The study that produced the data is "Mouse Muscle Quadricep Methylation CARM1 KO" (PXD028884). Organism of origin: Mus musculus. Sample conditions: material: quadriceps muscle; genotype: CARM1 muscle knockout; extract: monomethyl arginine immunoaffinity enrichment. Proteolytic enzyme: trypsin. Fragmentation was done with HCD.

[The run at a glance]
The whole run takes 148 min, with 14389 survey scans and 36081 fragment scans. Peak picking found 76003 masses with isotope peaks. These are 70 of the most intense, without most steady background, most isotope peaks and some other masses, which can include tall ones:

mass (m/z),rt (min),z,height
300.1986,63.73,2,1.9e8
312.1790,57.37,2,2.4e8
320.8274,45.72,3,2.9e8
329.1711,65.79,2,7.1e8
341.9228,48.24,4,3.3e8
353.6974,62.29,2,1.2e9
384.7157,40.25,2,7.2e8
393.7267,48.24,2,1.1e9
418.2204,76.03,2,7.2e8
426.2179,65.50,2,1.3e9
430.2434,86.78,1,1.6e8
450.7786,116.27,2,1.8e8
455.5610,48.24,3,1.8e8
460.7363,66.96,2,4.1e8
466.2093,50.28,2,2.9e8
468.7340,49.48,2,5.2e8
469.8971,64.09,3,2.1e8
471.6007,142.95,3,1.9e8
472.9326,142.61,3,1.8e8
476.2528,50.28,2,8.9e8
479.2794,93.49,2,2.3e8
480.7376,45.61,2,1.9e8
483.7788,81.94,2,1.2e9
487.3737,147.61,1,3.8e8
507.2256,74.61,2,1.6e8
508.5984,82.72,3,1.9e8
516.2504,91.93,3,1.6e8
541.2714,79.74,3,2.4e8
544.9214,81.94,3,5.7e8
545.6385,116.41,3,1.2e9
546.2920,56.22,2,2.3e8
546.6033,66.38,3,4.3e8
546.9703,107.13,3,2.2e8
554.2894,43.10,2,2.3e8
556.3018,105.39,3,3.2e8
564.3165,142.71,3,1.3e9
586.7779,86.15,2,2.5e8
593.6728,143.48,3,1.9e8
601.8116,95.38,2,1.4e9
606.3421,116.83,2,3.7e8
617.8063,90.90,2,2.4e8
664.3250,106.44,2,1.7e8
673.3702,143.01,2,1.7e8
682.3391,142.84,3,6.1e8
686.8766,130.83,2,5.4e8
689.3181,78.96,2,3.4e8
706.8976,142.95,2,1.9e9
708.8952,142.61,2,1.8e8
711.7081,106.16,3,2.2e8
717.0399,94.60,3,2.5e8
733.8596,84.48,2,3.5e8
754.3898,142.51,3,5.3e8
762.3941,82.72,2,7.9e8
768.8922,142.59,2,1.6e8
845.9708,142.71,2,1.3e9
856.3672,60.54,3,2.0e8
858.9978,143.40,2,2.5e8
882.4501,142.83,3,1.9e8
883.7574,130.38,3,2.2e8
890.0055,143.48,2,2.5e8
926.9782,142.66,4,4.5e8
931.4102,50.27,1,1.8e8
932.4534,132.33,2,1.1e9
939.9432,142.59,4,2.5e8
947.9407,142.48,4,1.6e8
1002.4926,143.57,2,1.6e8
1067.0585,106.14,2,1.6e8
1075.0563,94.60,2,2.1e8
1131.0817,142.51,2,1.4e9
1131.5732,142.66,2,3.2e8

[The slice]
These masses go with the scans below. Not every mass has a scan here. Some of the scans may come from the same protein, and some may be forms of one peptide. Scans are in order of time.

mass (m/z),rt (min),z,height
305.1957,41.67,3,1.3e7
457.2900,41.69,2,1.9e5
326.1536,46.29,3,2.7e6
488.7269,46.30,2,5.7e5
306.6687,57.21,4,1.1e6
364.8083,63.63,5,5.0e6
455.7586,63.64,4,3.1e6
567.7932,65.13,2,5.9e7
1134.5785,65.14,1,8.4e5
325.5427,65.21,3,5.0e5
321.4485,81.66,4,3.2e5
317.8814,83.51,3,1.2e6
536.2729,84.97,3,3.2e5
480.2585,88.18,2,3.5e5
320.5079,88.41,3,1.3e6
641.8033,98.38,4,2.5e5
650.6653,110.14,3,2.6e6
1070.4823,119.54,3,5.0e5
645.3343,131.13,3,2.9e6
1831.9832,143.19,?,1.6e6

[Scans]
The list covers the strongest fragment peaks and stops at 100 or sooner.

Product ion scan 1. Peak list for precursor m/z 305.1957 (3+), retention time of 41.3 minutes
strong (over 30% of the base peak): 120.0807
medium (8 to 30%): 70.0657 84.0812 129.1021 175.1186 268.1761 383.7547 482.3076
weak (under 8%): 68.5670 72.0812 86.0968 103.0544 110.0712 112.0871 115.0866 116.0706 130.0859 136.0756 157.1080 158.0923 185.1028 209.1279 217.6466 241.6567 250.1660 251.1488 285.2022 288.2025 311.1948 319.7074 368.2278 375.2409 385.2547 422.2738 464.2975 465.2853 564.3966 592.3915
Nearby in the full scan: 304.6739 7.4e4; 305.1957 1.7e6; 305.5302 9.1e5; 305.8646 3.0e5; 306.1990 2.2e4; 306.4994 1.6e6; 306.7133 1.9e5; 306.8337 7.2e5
Ranked matches:
  FKRPPLR (99%)
Assignments:
- 70.0657: imm. P
- 84.0812: imm. K-NH3
- 86.0968: imm. L/I
- 112.0871: imm. R-NH3
- 120.0807: imm. F
- 157.1080: y1-H2O
- 158.0923: y1-NH3
- 175.1186: y1
- 241.6567: y4^2+
- 285.2022: int. KR
- 288.2025: y2
- 311.1948: y5-NH3^2+
- 319.7074: y5^2+
- 368.2278: y3-NH3
- 375.2409: y6-NH3^2+
- 383.7547: y6^2+
- 385.2547: y3
- 464.2975: y4-H2O
- 465.2853: y4-NH3
- 482.3076: y4

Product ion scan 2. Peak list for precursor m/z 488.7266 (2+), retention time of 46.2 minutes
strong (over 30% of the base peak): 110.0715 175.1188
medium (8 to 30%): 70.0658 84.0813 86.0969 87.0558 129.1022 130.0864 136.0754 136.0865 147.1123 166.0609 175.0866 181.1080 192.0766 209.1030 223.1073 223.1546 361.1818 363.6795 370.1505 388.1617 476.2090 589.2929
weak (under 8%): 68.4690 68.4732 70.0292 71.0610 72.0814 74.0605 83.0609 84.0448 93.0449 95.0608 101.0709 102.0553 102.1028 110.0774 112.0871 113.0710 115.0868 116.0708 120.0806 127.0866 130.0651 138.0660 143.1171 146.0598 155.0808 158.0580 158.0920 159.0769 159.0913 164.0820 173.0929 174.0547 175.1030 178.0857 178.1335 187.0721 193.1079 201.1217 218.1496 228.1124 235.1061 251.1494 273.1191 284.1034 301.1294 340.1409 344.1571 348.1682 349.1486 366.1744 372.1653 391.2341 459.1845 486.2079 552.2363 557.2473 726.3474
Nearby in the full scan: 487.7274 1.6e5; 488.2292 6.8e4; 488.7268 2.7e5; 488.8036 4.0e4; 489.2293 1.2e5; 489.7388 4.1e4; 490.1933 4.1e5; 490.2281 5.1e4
Ranked matches:
  SYHIDADR (99%)
Assignments:
- 86.0969: imm. L/I
- 110.0715: imm. H
- 112.0871: imm. R-NH3
- 136.0754: imm. Y
- 158.0920: y1-NH3
- 159.0769: int. DA-CO
- 175.1188: y1
- 187.0721: int. DA
- 223.1073: a2
- 223.1546: int. HI-CO
- 251.1494: int. HI
- 273.1191: y2-NH3
- 301.1294: int. YH
- 344.1571: b6^2+
- 361.1818: y3
- 363.6795: y6^2+
- 366.1744: int. HID
- 370.1505: b3-H2O
- 388.1617: b3
- 459.1845: y4-NH3
- 476.2090: y4
- 589.2929: y5
- 726.3474: y6

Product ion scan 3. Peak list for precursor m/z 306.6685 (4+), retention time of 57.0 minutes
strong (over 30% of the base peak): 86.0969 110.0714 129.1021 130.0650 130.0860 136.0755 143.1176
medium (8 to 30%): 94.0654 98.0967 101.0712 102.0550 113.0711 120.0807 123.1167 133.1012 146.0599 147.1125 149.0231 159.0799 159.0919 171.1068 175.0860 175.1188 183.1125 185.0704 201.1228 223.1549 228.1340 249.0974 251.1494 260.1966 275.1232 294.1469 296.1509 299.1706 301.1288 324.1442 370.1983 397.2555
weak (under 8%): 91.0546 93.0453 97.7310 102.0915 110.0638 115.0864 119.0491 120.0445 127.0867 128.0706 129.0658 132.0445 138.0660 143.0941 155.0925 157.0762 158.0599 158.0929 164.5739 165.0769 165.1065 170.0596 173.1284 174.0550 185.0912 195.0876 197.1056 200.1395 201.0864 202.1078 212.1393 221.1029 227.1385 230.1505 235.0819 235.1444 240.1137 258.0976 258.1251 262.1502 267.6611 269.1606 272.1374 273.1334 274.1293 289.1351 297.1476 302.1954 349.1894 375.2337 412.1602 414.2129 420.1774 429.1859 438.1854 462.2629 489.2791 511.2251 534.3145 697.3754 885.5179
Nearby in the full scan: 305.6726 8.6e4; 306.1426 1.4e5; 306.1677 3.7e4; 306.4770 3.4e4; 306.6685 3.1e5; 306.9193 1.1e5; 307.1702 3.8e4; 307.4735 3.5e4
Ranked matches:
  [+57.0215]-IGAEVYHHLK (70%)
  another sequence or form (30%)
Assignments:
- 86.0969: imm. L/I
- 102.0550: imm. E
- 110.0714: imm. H
- 129.1021: y1-H2O
- 130.0860: y1-NH3
- 136.0755: imm. Y
- 143.1176: a1
- 147.1125: y1
- 200.1395: a2
- 228.1340: b2
- 260.1966: y2
- 267.6611: y4^2+
- 299.1706: b3
- 349.1894: y5^2+
- 397.2555: y3
- 438.1854: int. YHH
- 534.3145: y4
- 697.3754: y5

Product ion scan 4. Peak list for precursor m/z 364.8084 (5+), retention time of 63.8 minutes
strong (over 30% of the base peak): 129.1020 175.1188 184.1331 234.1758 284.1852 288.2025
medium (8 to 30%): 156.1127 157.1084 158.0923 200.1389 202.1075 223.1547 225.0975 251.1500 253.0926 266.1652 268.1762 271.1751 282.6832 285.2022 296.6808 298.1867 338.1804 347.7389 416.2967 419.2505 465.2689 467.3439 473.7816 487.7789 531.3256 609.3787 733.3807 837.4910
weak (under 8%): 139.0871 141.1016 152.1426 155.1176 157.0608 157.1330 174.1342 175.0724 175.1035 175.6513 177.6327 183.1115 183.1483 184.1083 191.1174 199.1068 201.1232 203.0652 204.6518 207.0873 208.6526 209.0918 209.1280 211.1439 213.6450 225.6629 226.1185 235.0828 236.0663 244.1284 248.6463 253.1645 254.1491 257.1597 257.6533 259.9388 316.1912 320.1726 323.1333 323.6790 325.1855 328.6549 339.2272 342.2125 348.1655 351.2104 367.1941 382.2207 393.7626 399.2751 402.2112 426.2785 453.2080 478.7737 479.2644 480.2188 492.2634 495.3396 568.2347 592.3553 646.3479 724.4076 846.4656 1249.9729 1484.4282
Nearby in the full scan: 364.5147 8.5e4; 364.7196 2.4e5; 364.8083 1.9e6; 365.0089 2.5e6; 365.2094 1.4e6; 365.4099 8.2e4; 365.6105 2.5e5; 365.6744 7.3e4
Ranked matches:
  RKPLNIDHLSDDKLR (98%)
Assignments:
- 157.1084: y1-H2O
- 158.0923: y1-NH3
- 175.0724: int. SD-CO
- 175.1188: y1
- 183.1115: int. LS-H2O
- 183.1483: int. PL-CO
- 200.1389: y3-NH3^2+
- 201.1232: int. LS
- 203.0652: int. SD
- 208.6526: y3^2+
- 211.1439: int. PL
- 223.1547: int. HL-CO
- 225.0975: int. DH-CO
- 244.1284: int. DK
- 251.1500: int. HL
- 253.0926: int. DH
- 257.1597: y4-H2O^2+
- 257.6533: y4-NH3^2+
- 266.1652: y4^2+
- 268.1762: b2-NH3
- 271.1751: y2-NH3
- 285.2022: b2
- 288.2025: y2
- 296.6808: b5-NH3^2+
- 320.1726: int. HLS-H2O
- 323.6790: y5^2+
- 325.1855: int. PLN
- 338.1804: int. HLS
- 367.1941: y6^2+
- 416.2967: y3
- 419.2505: b7^2+
- 453.2080: int. DHLS
- 467.3439: a4
- 478.7737: b8-H2O^2+
- 479.2644: b8-NH3^2+
- 480.2188: int. NIDH
- 487.7789: b8^2+
- 492.2634: y8^2+
- 495.3396: b4
- 531.3256: y4
- 592.3553: b5-NH3
- 609.3787: b5
- 646.3479: y5
- 733.3807: y6
- 837.4910: b7
- 846.4656: y7

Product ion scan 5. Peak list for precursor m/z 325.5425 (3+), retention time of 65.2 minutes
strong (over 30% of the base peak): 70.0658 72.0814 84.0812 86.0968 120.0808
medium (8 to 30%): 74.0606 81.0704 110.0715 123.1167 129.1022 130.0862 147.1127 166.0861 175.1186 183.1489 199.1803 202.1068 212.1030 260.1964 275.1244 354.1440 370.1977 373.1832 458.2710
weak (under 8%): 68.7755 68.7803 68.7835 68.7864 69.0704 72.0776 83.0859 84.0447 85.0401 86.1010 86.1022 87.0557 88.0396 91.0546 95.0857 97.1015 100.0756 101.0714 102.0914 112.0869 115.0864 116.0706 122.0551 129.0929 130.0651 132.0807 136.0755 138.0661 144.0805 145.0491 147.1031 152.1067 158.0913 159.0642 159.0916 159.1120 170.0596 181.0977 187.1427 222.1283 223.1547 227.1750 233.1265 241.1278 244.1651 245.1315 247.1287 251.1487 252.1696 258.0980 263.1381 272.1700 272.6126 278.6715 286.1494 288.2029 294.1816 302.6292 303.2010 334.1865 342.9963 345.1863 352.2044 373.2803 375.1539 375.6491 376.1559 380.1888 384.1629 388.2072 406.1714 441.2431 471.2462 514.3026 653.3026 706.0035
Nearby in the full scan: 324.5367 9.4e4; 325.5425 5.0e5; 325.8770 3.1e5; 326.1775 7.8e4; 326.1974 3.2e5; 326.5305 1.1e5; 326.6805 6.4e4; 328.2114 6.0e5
Ranked matches:
  HHLTLLLK (99%)
Assignments:
- 74.0606: y1^2+
- 84.0812: imm. K-NH3
- 86.0968: imm. L/I
- 110.0715: imm. H
- 129.1022: y1-H2O
- 130.0862: y1-NH3
- 138.0661: b2^2+
- 147.1127: y1
- 187.1427: y3^2+
- 245.1315: b4^2+
- 247.1287: a2
- 260.1964: y2
- 275.1244: b2
- 370.1977: b3-H2O
- 373.2803: y3
- 388.2072: b3
- 471.2462: b4-H2O

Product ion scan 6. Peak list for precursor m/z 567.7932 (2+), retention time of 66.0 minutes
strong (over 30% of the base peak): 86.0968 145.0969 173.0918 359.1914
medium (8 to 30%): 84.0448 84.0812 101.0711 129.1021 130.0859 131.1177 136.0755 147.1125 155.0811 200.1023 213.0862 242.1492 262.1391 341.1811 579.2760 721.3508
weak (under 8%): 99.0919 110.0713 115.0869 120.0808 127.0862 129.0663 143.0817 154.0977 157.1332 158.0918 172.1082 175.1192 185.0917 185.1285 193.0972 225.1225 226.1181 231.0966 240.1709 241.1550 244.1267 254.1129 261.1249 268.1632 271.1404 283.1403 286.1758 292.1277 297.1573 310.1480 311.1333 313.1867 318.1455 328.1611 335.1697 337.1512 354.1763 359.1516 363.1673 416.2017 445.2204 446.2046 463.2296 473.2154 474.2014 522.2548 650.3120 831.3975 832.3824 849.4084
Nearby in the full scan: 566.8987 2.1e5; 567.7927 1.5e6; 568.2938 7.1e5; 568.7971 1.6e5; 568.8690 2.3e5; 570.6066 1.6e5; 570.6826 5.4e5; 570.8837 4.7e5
Ranked matches:
  TAIQAAGYPDK (99%)
Assignments:
- 84.0448: imm. Q-NH3
- 84.0812: imm. K-NH3
- 86.0968: imm. L/I
- 101.0711: imm. Q
- 115.0869: int. AA-CO
- 129.0663: int. AG
- 129.1021: y1-H2O
- 130.0859: y1-NH3
- 136.0755: imm. Y
- 143.0817: int. AA
- 145.0969: a2
- 147.1125: y1
- 155.0811: b2-H2O
- 157.1332: int. AI-CO
- 172.1082: int. QA-CO
- 173.0918: b2
- 185.0917: int. PD-CO
- 185.1285: int. AI
- 200.1023: int. QA
- 213.0862: int. PD
- 242.1492: int. IQ
- 244.1267: y2-H2O
- 261.1249: int. YP
- 262.1391: y2
- 268.1632: b3-H2O
- 271.1404: int. QAA
- 286.1758: b3
- 292.1277: int. AGY
- 313.1867: int. AIQ
- 318.1455: int. GYP
- 328.1611: int. QAAG
- 341.1811: y3-H2O
- 359.1914: y3
- 363.1673: int. AAGY
- 416.2017: y8-H2O^2+
- 522.2548: y4
- 579.2760: y5
- 650.3120: y6
- 721.3508: y7
- 831.3975: y8-H2O
- 832.3824: y8-NH3
- 849.4084: y8

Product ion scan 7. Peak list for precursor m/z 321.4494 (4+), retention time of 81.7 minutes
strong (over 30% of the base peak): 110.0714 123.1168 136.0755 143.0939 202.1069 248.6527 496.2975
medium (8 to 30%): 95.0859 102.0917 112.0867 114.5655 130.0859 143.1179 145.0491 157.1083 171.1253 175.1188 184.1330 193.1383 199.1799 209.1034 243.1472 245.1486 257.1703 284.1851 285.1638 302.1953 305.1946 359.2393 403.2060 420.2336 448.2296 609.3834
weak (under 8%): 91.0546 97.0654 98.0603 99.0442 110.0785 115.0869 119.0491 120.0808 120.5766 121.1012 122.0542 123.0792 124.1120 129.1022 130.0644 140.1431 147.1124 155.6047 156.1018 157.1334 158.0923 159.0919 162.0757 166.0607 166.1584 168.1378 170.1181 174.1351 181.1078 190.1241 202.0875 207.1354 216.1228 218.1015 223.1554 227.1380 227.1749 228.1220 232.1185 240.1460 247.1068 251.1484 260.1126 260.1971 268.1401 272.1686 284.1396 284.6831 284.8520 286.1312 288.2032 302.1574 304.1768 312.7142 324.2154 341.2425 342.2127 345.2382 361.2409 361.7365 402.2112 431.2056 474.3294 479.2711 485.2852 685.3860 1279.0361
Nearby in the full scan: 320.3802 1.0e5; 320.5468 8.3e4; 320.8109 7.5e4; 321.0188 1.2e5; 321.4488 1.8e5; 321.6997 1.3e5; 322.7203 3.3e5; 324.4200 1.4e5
Ranked matches:
  RQYLLLHALR (99%)
Assignments:
- 110.0714: imm. H
- 112.0867: imm. R-NH3
- 136.0755: imm. Y
- 157.1083: y1-H2O
- 158.0923: y1-NH3
- 175.1188: y1
- 248.6527: y4^2+
- 257.1703: a2
- 268.1401: b2-NH3
- 285.1638: b2
- 288.2032: y2
- 305.1946: y5^2+
- 342.2127: y3-NH3
- 359.2393: y3
- 361.7365: y6^2+
- 420.2336: a3
- 431.2056: b3-NH3
- 448.2296: b3
- 479.2711: y4-NH3
- 496.2975: y4
- 609.3834: y5

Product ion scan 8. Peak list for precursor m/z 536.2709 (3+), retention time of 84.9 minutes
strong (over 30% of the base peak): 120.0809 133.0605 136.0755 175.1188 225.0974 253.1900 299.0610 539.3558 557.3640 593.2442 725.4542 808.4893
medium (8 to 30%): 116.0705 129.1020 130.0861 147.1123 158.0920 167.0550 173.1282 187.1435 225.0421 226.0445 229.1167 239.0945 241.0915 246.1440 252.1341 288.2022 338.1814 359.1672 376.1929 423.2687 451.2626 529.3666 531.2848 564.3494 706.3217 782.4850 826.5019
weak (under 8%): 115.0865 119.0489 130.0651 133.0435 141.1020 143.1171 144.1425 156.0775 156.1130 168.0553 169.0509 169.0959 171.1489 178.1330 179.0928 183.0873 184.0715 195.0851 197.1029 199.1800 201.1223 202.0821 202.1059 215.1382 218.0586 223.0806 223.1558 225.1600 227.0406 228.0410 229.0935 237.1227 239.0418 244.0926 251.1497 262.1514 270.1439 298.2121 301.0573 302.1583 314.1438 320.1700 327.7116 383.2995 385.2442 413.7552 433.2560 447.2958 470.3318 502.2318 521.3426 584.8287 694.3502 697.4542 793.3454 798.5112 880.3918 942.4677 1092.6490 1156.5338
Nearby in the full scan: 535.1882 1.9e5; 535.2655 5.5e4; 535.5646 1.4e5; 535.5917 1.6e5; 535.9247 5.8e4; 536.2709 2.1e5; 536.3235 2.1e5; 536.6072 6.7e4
Ranked matches:
  ILSHIYSSLGC[+57.0215]NSR (99%)
Assignments:
- 133.0435: imm. C(cam)
- 136.0755: imm. Y
- 158.0920: y1-NH3
- 175.1188: y1
- 199.1800: a2
- 262.1514: y2
- 320.1700: int. LSH-H2O
- 338.1814: int. LSH
- 359.1672: y3-NH3
- 376.1929: y3
- 423.2687: a4
- 433.2560: b4-H2O
- 451.2626: b4
- 564.3494: b5
- 593.2442: y5
- 706.3217: y6
- 880.3918: y8
- 1156.5338: y10

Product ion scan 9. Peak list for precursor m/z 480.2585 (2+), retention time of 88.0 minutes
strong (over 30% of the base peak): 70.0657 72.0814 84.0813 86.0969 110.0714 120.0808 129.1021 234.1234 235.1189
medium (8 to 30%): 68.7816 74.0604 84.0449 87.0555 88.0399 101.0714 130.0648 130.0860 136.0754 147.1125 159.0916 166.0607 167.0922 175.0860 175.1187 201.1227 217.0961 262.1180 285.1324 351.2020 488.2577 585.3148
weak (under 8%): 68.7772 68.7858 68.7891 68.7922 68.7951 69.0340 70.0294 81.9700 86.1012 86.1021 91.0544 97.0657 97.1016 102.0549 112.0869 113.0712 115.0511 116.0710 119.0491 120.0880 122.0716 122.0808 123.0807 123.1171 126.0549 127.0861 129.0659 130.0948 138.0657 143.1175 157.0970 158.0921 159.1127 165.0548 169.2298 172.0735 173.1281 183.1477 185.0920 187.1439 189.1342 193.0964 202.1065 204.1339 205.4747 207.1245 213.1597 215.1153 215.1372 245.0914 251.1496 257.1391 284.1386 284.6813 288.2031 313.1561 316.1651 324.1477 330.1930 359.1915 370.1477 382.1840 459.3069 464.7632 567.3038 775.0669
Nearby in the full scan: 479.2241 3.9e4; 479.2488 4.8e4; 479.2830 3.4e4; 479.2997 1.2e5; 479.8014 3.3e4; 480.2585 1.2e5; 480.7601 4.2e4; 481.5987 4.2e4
Ranked matches:
  NFLPHFGK (99%)
Assignments:
- 70.0657: imm. P
- 84.0813: imm. K-NH3
- 86.0969: imm. L/I
- 87.0555: a1
- 110.0714: imm. H
- 120.0808: imm. F
- 129.1021: y1-H2O
- 130.0860: y1-NH3
- 147.1125: y1
- 204.1339: y2
- 207.1245: int. PH-CO
- 234.1234: a2
- 235.1189: int. PH
- 245.0914: b2-NH3
- 257.1391: int. HF-CO
- 262.1180: b2
- 285.1324: int. HF
- 351.2020: y3
- 382.1840: int. PHF
- 488.2577: y4
- 585.3148: y5

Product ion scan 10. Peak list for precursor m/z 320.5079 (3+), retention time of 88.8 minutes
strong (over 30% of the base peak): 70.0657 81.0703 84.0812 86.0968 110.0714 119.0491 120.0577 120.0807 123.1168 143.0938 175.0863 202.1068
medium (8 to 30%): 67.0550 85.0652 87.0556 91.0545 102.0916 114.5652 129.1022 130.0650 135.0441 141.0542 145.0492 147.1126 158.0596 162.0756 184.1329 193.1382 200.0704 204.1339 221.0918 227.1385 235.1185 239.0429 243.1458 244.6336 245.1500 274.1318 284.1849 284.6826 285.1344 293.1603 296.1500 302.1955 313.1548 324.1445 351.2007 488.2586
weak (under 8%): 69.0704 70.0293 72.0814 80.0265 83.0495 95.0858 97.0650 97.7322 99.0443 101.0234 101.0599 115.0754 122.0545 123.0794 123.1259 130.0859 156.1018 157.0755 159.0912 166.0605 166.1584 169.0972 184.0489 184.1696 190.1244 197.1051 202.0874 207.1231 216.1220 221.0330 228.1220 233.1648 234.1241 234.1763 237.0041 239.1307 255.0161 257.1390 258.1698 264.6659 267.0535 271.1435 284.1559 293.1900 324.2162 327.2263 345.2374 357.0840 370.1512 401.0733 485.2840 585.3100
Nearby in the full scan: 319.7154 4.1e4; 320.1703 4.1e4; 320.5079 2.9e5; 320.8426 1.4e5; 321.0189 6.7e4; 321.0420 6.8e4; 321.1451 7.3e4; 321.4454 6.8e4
Same neutral mass as scan 9, at another charge. The peaks in common include that scan's y1, y2, y3, y4 and y5.
Ranked matches:
  NFLPHFGK (98%)
Assignments:
- 70.0657: imm. P
- 84.0812: imm. K-NH3
- 86.0968: imm. L/I
- 87.0556: a1
- 110.0714: imm. H
- 120.0807: imm. F
- 129.1022: y1-H2O
- 130.0859: y1-NH3
- 147.1126: y1
- 204.1339: y2
- 234.1241: a2
- 244.6336: y4^2+
- 293.1603: y5^2+
- 351.2007: y3
- 488.2586: y4
- 585.3100: y5

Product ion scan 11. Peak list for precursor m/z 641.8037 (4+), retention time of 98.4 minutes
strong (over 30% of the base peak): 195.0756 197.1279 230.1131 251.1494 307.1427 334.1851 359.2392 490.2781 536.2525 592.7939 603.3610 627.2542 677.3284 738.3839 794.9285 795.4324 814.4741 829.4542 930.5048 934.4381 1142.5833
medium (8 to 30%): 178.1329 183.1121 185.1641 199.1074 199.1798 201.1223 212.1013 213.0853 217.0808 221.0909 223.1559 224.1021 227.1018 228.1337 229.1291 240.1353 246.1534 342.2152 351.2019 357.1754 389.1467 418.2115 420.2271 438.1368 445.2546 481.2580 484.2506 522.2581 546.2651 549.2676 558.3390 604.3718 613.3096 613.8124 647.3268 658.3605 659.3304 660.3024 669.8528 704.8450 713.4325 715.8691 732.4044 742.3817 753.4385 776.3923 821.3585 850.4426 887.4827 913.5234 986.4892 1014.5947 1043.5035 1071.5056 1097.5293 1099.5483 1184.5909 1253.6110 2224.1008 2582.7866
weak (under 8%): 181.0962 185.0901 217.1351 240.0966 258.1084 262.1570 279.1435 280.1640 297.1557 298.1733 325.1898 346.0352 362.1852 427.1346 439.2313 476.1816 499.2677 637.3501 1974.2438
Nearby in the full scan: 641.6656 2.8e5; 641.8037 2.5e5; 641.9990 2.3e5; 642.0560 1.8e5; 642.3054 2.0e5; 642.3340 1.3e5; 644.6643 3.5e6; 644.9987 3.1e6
Ranked matches:
  LSEHC[+57.0215]PPLHIPGSM[+15.9949]SEVQELC[+57.0215]K (75%)
  LSEHC[+57.0215]PPLHIP[+15.9949]GSMSEVQELC[+57.0215]K (20%)
Assignments (best match):
- 183.1121: b2-H2O
- 201.1223: b2
- 307.1427: y2
- 357.1754: int. EVQ
- 389.1467: int. PGSM[+15.9949]
- 420.2271: y3
- 427.1346: int. EHC[+57.0215]
- 445.2546: int. PPLH
- 476.1816: int. PGSM[+15.9949]S
- 536.2525: b9^2+
- 549.2676: y4
- 558.3390: int. PPLHI
- 592.7939: b10^2+
- 627.2542: b5
- 660.3024: y5-NH3
- 677.3284: y5
- 776.3923: y6
- 821.3585: b7
- 934.4381: b8
- 1043.5035: a9
- 1071.5056: b9
- 1184.5909: b10

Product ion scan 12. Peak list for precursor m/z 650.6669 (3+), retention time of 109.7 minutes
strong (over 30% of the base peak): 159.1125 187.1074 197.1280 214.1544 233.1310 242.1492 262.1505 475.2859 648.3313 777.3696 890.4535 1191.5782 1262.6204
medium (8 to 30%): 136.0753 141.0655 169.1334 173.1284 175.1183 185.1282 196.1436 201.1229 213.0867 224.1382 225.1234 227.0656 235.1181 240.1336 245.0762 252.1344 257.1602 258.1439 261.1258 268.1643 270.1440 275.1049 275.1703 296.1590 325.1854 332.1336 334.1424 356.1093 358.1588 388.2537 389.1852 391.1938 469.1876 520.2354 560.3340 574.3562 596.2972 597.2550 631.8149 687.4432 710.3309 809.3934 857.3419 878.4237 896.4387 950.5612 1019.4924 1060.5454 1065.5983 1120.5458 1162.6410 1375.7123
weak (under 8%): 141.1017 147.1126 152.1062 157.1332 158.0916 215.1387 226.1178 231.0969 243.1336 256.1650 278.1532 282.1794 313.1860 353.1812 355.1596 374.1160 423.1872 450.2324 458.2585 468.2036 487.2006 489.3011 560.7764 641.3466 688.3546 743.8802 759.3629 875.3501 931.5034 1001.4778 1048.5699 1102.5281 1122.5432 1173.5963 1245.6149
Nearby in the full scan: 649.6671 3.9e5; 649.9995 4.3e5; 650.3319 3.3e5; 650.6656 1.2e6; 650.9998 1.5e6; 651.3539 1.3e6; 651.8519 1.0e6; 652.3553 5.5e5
Ranked matches:
  SVM[+15.9949]LQIAATELEKEESR (99%)
Assignments:
- 157.1332: int. IA-CO
- 158.0916: y1-NH3
- 159.1125: a2
- 175.1183: y1
- 185.1282: int. IA
- 187.1074: b2
- 213.0867: int. TE-H2O
- 215.1387: int. EL-CO
- 225.1234: int. EL-H2O
- 231.0969: int. TE
- 233.1310: int. M[+15.9949]L-CO
- 240.1336: int. EK-H2O
- 243.1336: int. EL
- 256.1650: int. IAA
- 258.1439: int. EK
- 261.1258: int. M[+15.9949]L
- 262.1505: y2
- 270.1440: b3-CH4SO
- 313.1860: int. QIA
- 334.1424: b3
- 389.1852: y6^2+
- 391.1938: y3
- 520.2354: y4
- 560.7764: y9^2+
- 596.2972: y10^2+
- 631.8149: y11^2+
- 648.3313: y5
- 688.3546: y12^2+
- 743.8802: y13-NH3^2+
- 759.3629: y6-H2O
- 777.3696: y6
- 890.4535: y7
- 931.5034: b9
- 1001.4778: y8-H2O
- 1019.4924: y8
- 1060.5454: b10
- 1102.5281: y9-H2O
- 1120.5458: y9
- 1191.5782: y10
- 1262.6204: y11
- 1375.7123: y12
Likely also present: QLEDELVSLQK (2+, m/z 651.35): y1 147.1126, b2 242.1492, y2 275.1703, y3 388.2537, y4 475.2859, y5 574.3562, y6 687.4432

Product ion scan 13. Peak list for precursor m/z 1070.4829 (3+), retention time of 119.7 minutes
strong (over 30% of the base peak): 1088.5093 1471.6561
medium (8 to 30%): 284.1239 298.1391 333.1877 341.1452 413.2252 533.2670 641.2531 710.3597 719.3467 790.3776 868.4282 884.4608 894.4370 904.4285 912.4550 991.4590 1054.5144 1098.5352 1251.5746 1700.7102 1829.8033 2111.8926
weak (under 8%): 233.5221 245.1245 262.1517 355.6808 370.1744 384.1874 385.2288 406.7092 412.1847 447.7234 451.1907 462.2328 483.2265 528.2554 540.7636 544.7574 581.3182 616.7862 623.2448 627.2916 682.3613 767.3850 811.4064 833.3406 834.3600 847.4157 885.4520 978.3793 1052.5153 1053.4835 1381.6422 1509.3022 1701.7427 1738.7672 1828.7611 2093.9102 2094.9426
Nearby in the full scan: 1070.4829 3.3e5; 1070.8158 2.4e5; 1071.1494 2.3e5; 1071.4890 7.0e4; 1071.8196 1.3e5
Ranked matches:
  GR[+14.0157]GGAPAETTWPGEGAGGDGYYPSGGAWAEASR (85%)
  another sequence or form (15%)
Assignments:
- 245.1245: y2-NH3
- 262.1517: y2
- 284.1239: int. PGE
- 298.1391: int. PAE
- 333.1877: y3
- 341.1452: int. PGEG
- 355.6808: b8^2+
- 370.1744: int. PSGGA
- 385.2288: a5
- 412.1847: int. PGEGA
- 413.2252: b5
- 447.7234: b10-H2O^2+
- 462.2328: y4
- 533.2670: y5
- 540.7636: b11-H2O^2+
- 544.7574: y11^2+
- 581.3182: b7
- 682.3613: a8
- 710.3597: b8
- 719.3467: y6
- 790.3776: y7
- 811.4064: b9
- 847.4157: y8
- 884.4608: a10
- 894.4370: b10-H2O
- 904.4285: y9
- 912.4550: b10
- 991.4590: y10
- 1088.5093: y11
- 1098.5352: b11
- 1251.5746: y12
- 1381.6422: b14
- 1471.6561: y14
- 1700.7102: y17
- 1738.7672: b19
- 1828.7611: y19
- 2093.9102: y22-H2O
- 2111.8926: y22

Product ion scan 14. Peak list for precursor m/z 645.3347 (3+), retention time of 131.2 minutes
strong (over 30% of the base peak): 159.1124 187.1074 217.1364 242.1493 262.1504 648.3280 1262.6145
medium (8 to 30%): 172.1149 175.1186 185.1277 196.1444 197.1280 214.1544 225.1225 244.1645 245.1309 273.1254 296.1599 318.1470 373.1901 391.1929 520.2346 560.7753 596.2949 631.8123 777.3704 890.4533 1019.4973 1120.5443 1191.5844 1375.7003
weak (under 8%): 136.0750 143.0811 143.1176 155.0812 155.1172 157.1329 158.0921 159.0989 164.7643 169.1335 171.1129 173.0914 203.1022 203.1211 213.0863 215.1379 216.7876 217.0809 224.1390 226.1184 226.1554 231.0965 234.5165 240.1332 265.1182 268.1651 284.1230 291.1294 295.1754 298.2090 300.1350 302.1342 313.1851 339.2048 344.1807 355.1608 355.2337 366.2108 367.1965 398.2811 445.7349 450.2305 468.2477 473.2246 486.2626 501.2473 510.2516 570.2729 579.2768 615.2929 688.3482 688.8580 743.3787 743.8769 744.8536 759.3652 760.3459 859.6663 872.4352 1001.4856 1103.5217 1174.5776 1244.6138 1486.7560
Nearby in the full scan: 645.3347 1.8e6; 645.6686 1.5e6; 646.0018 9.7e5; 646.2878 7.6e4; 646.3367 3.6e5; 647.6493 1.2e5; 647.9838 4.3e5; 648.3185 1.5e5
Relative to scan 12, the neutral mass is about 16.00 Da lighter. The peaks in common include scan 12's y9, y9^2+, y10, y10^2+, y11, y11^2+, y12 and y12^2+. Shifted by that mass: scan 12's b3 to 318.1470.
Ranked matches:
  SVMLQIAATELEKEESR (99%)
Assignments:
- 143.0811: int. AA
- 155.0812: int. AT-H2O
- 157.1329: int. IA-CO
- 158.0921: y1-NH3
- 159.1124: a2
- 173.0914: int. AT
- 175.1186: y1
- 185.1277: int. IA
- 187.1074: b2
- 203.1022: int. TE-CO
- 213.0863: int. TE-H2O
- 214.1544: int. LQ-CO
- 217.0809: int. ES
- 217.1364: int. ML-CO
- 231.0965: int. TE
- 242.1493: int. LQ
- 245.1309: int. ML
- 262.1504: y2
- 284.1230: int. ATE-H2O
- 300.1350: b3-H2O
- 302.1342: int. ATE
- 313.1851: int. QIA
- 318.1470: b3
- 344.1807: int. TEL
- 355.2337: int. LQI
- 373.1901: int. MLQ
- 391.1929: y3
- 445.7349: y7^2+
- 473.2246: int. TELE
- 501.2473: y8-H2O^2+
- 510.2516: y8^2+
- 520.2346: y4
- 560.7753: y9^2+
- 596.2949: y10^2+
- 631.8123: y11^2+
- 648.3280: y5
- 688.3482: y12^2+
- 743.3787: y13-H2O^2+
- 743.8769: y13-NH3^2+
- 759.3652: y6-H2O
- 760.3459: y6-NH3
- 777.3704: y6
- 890.4533: y7
- 1001.4856: y8-H2O
- 1019.4973: y8
- 1103.5217: y9-NH3
- 1120.5443: y9
- 1191.5844: y10
- 1244.6138: y11-H2O
- 1262.6145: y11
- 1375.7003: y12

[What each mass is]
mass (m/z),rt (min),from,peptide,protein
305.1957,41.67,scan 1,FKRPPLR,Tnni2 (or a close relative)
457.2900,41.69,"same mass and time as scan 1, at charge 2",FKRPPLR,Tnni2 (or a close relative)
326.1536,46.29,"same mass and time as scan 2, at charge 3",SYHIDADR,Ampd1
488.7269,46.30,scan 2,SYHIDADR,Ampd1
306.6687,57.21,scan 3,[+57.0215]-IGAEVYHHLK (uncertain),"Eno3, if the peptide is right"
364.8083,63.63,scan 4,RKPLNIDHLSDDKLR,Tnnt3
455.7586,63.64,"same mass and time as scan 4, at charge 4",RKPLNIDHLSDDKLR,Tnnt3
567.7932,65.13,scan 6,TAIQAAGYPDK,Eno3
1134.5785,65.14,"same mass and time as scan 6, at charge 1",TAIQAAGYPDK,Eno3
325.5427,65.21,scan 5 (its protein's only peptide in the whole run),HHLTLLLK,Nrbp1 (rests on one peptide)
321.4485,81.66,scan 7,RQYLLLHALR,Cand2
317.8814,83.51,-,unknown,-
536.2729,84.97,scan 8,ILSHIYSSLGC[+57.0215]NSR,Phka1
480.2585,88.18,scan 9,NFLPHFGK,Ampd1
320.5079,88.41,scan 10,NFLPHFGK,Ampd1
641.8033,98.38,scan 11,LSEHC[+57.0215]PPLHIPGSM[+15.9949]SEVQELC[+57.0215]K (site uncertain),Tnni2
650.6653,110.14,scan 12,SVM[+15.9949]LQIAATELEKEESR,Tnni2
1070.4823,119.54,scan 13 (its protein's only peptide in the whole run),GR[+14.0157]GGAPAETTWPGEGAGGDGYYPSGGAWAEASR,Bag4 (rests on one peptide)
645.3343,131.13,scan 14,SVMLQIAATELEKEESR,Tnni2
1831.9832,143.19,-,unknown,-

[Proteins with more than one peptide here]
- Scans 1, 11, 12 and 14: 3 peptides of Troponin I, fast skeletal muscle (Tnni2, P13412). These scans cover residues 20-36, 45-66 and 107-113 of its 182 residues. 1 of the peptides could also come from a close relative.
- Scans 2, 9 and 10: 2 peptides of AMP deaminase 1 (Ampd1, Q3V1D3). These scans cover residues 320-327 and 468-475 of its 745 residues.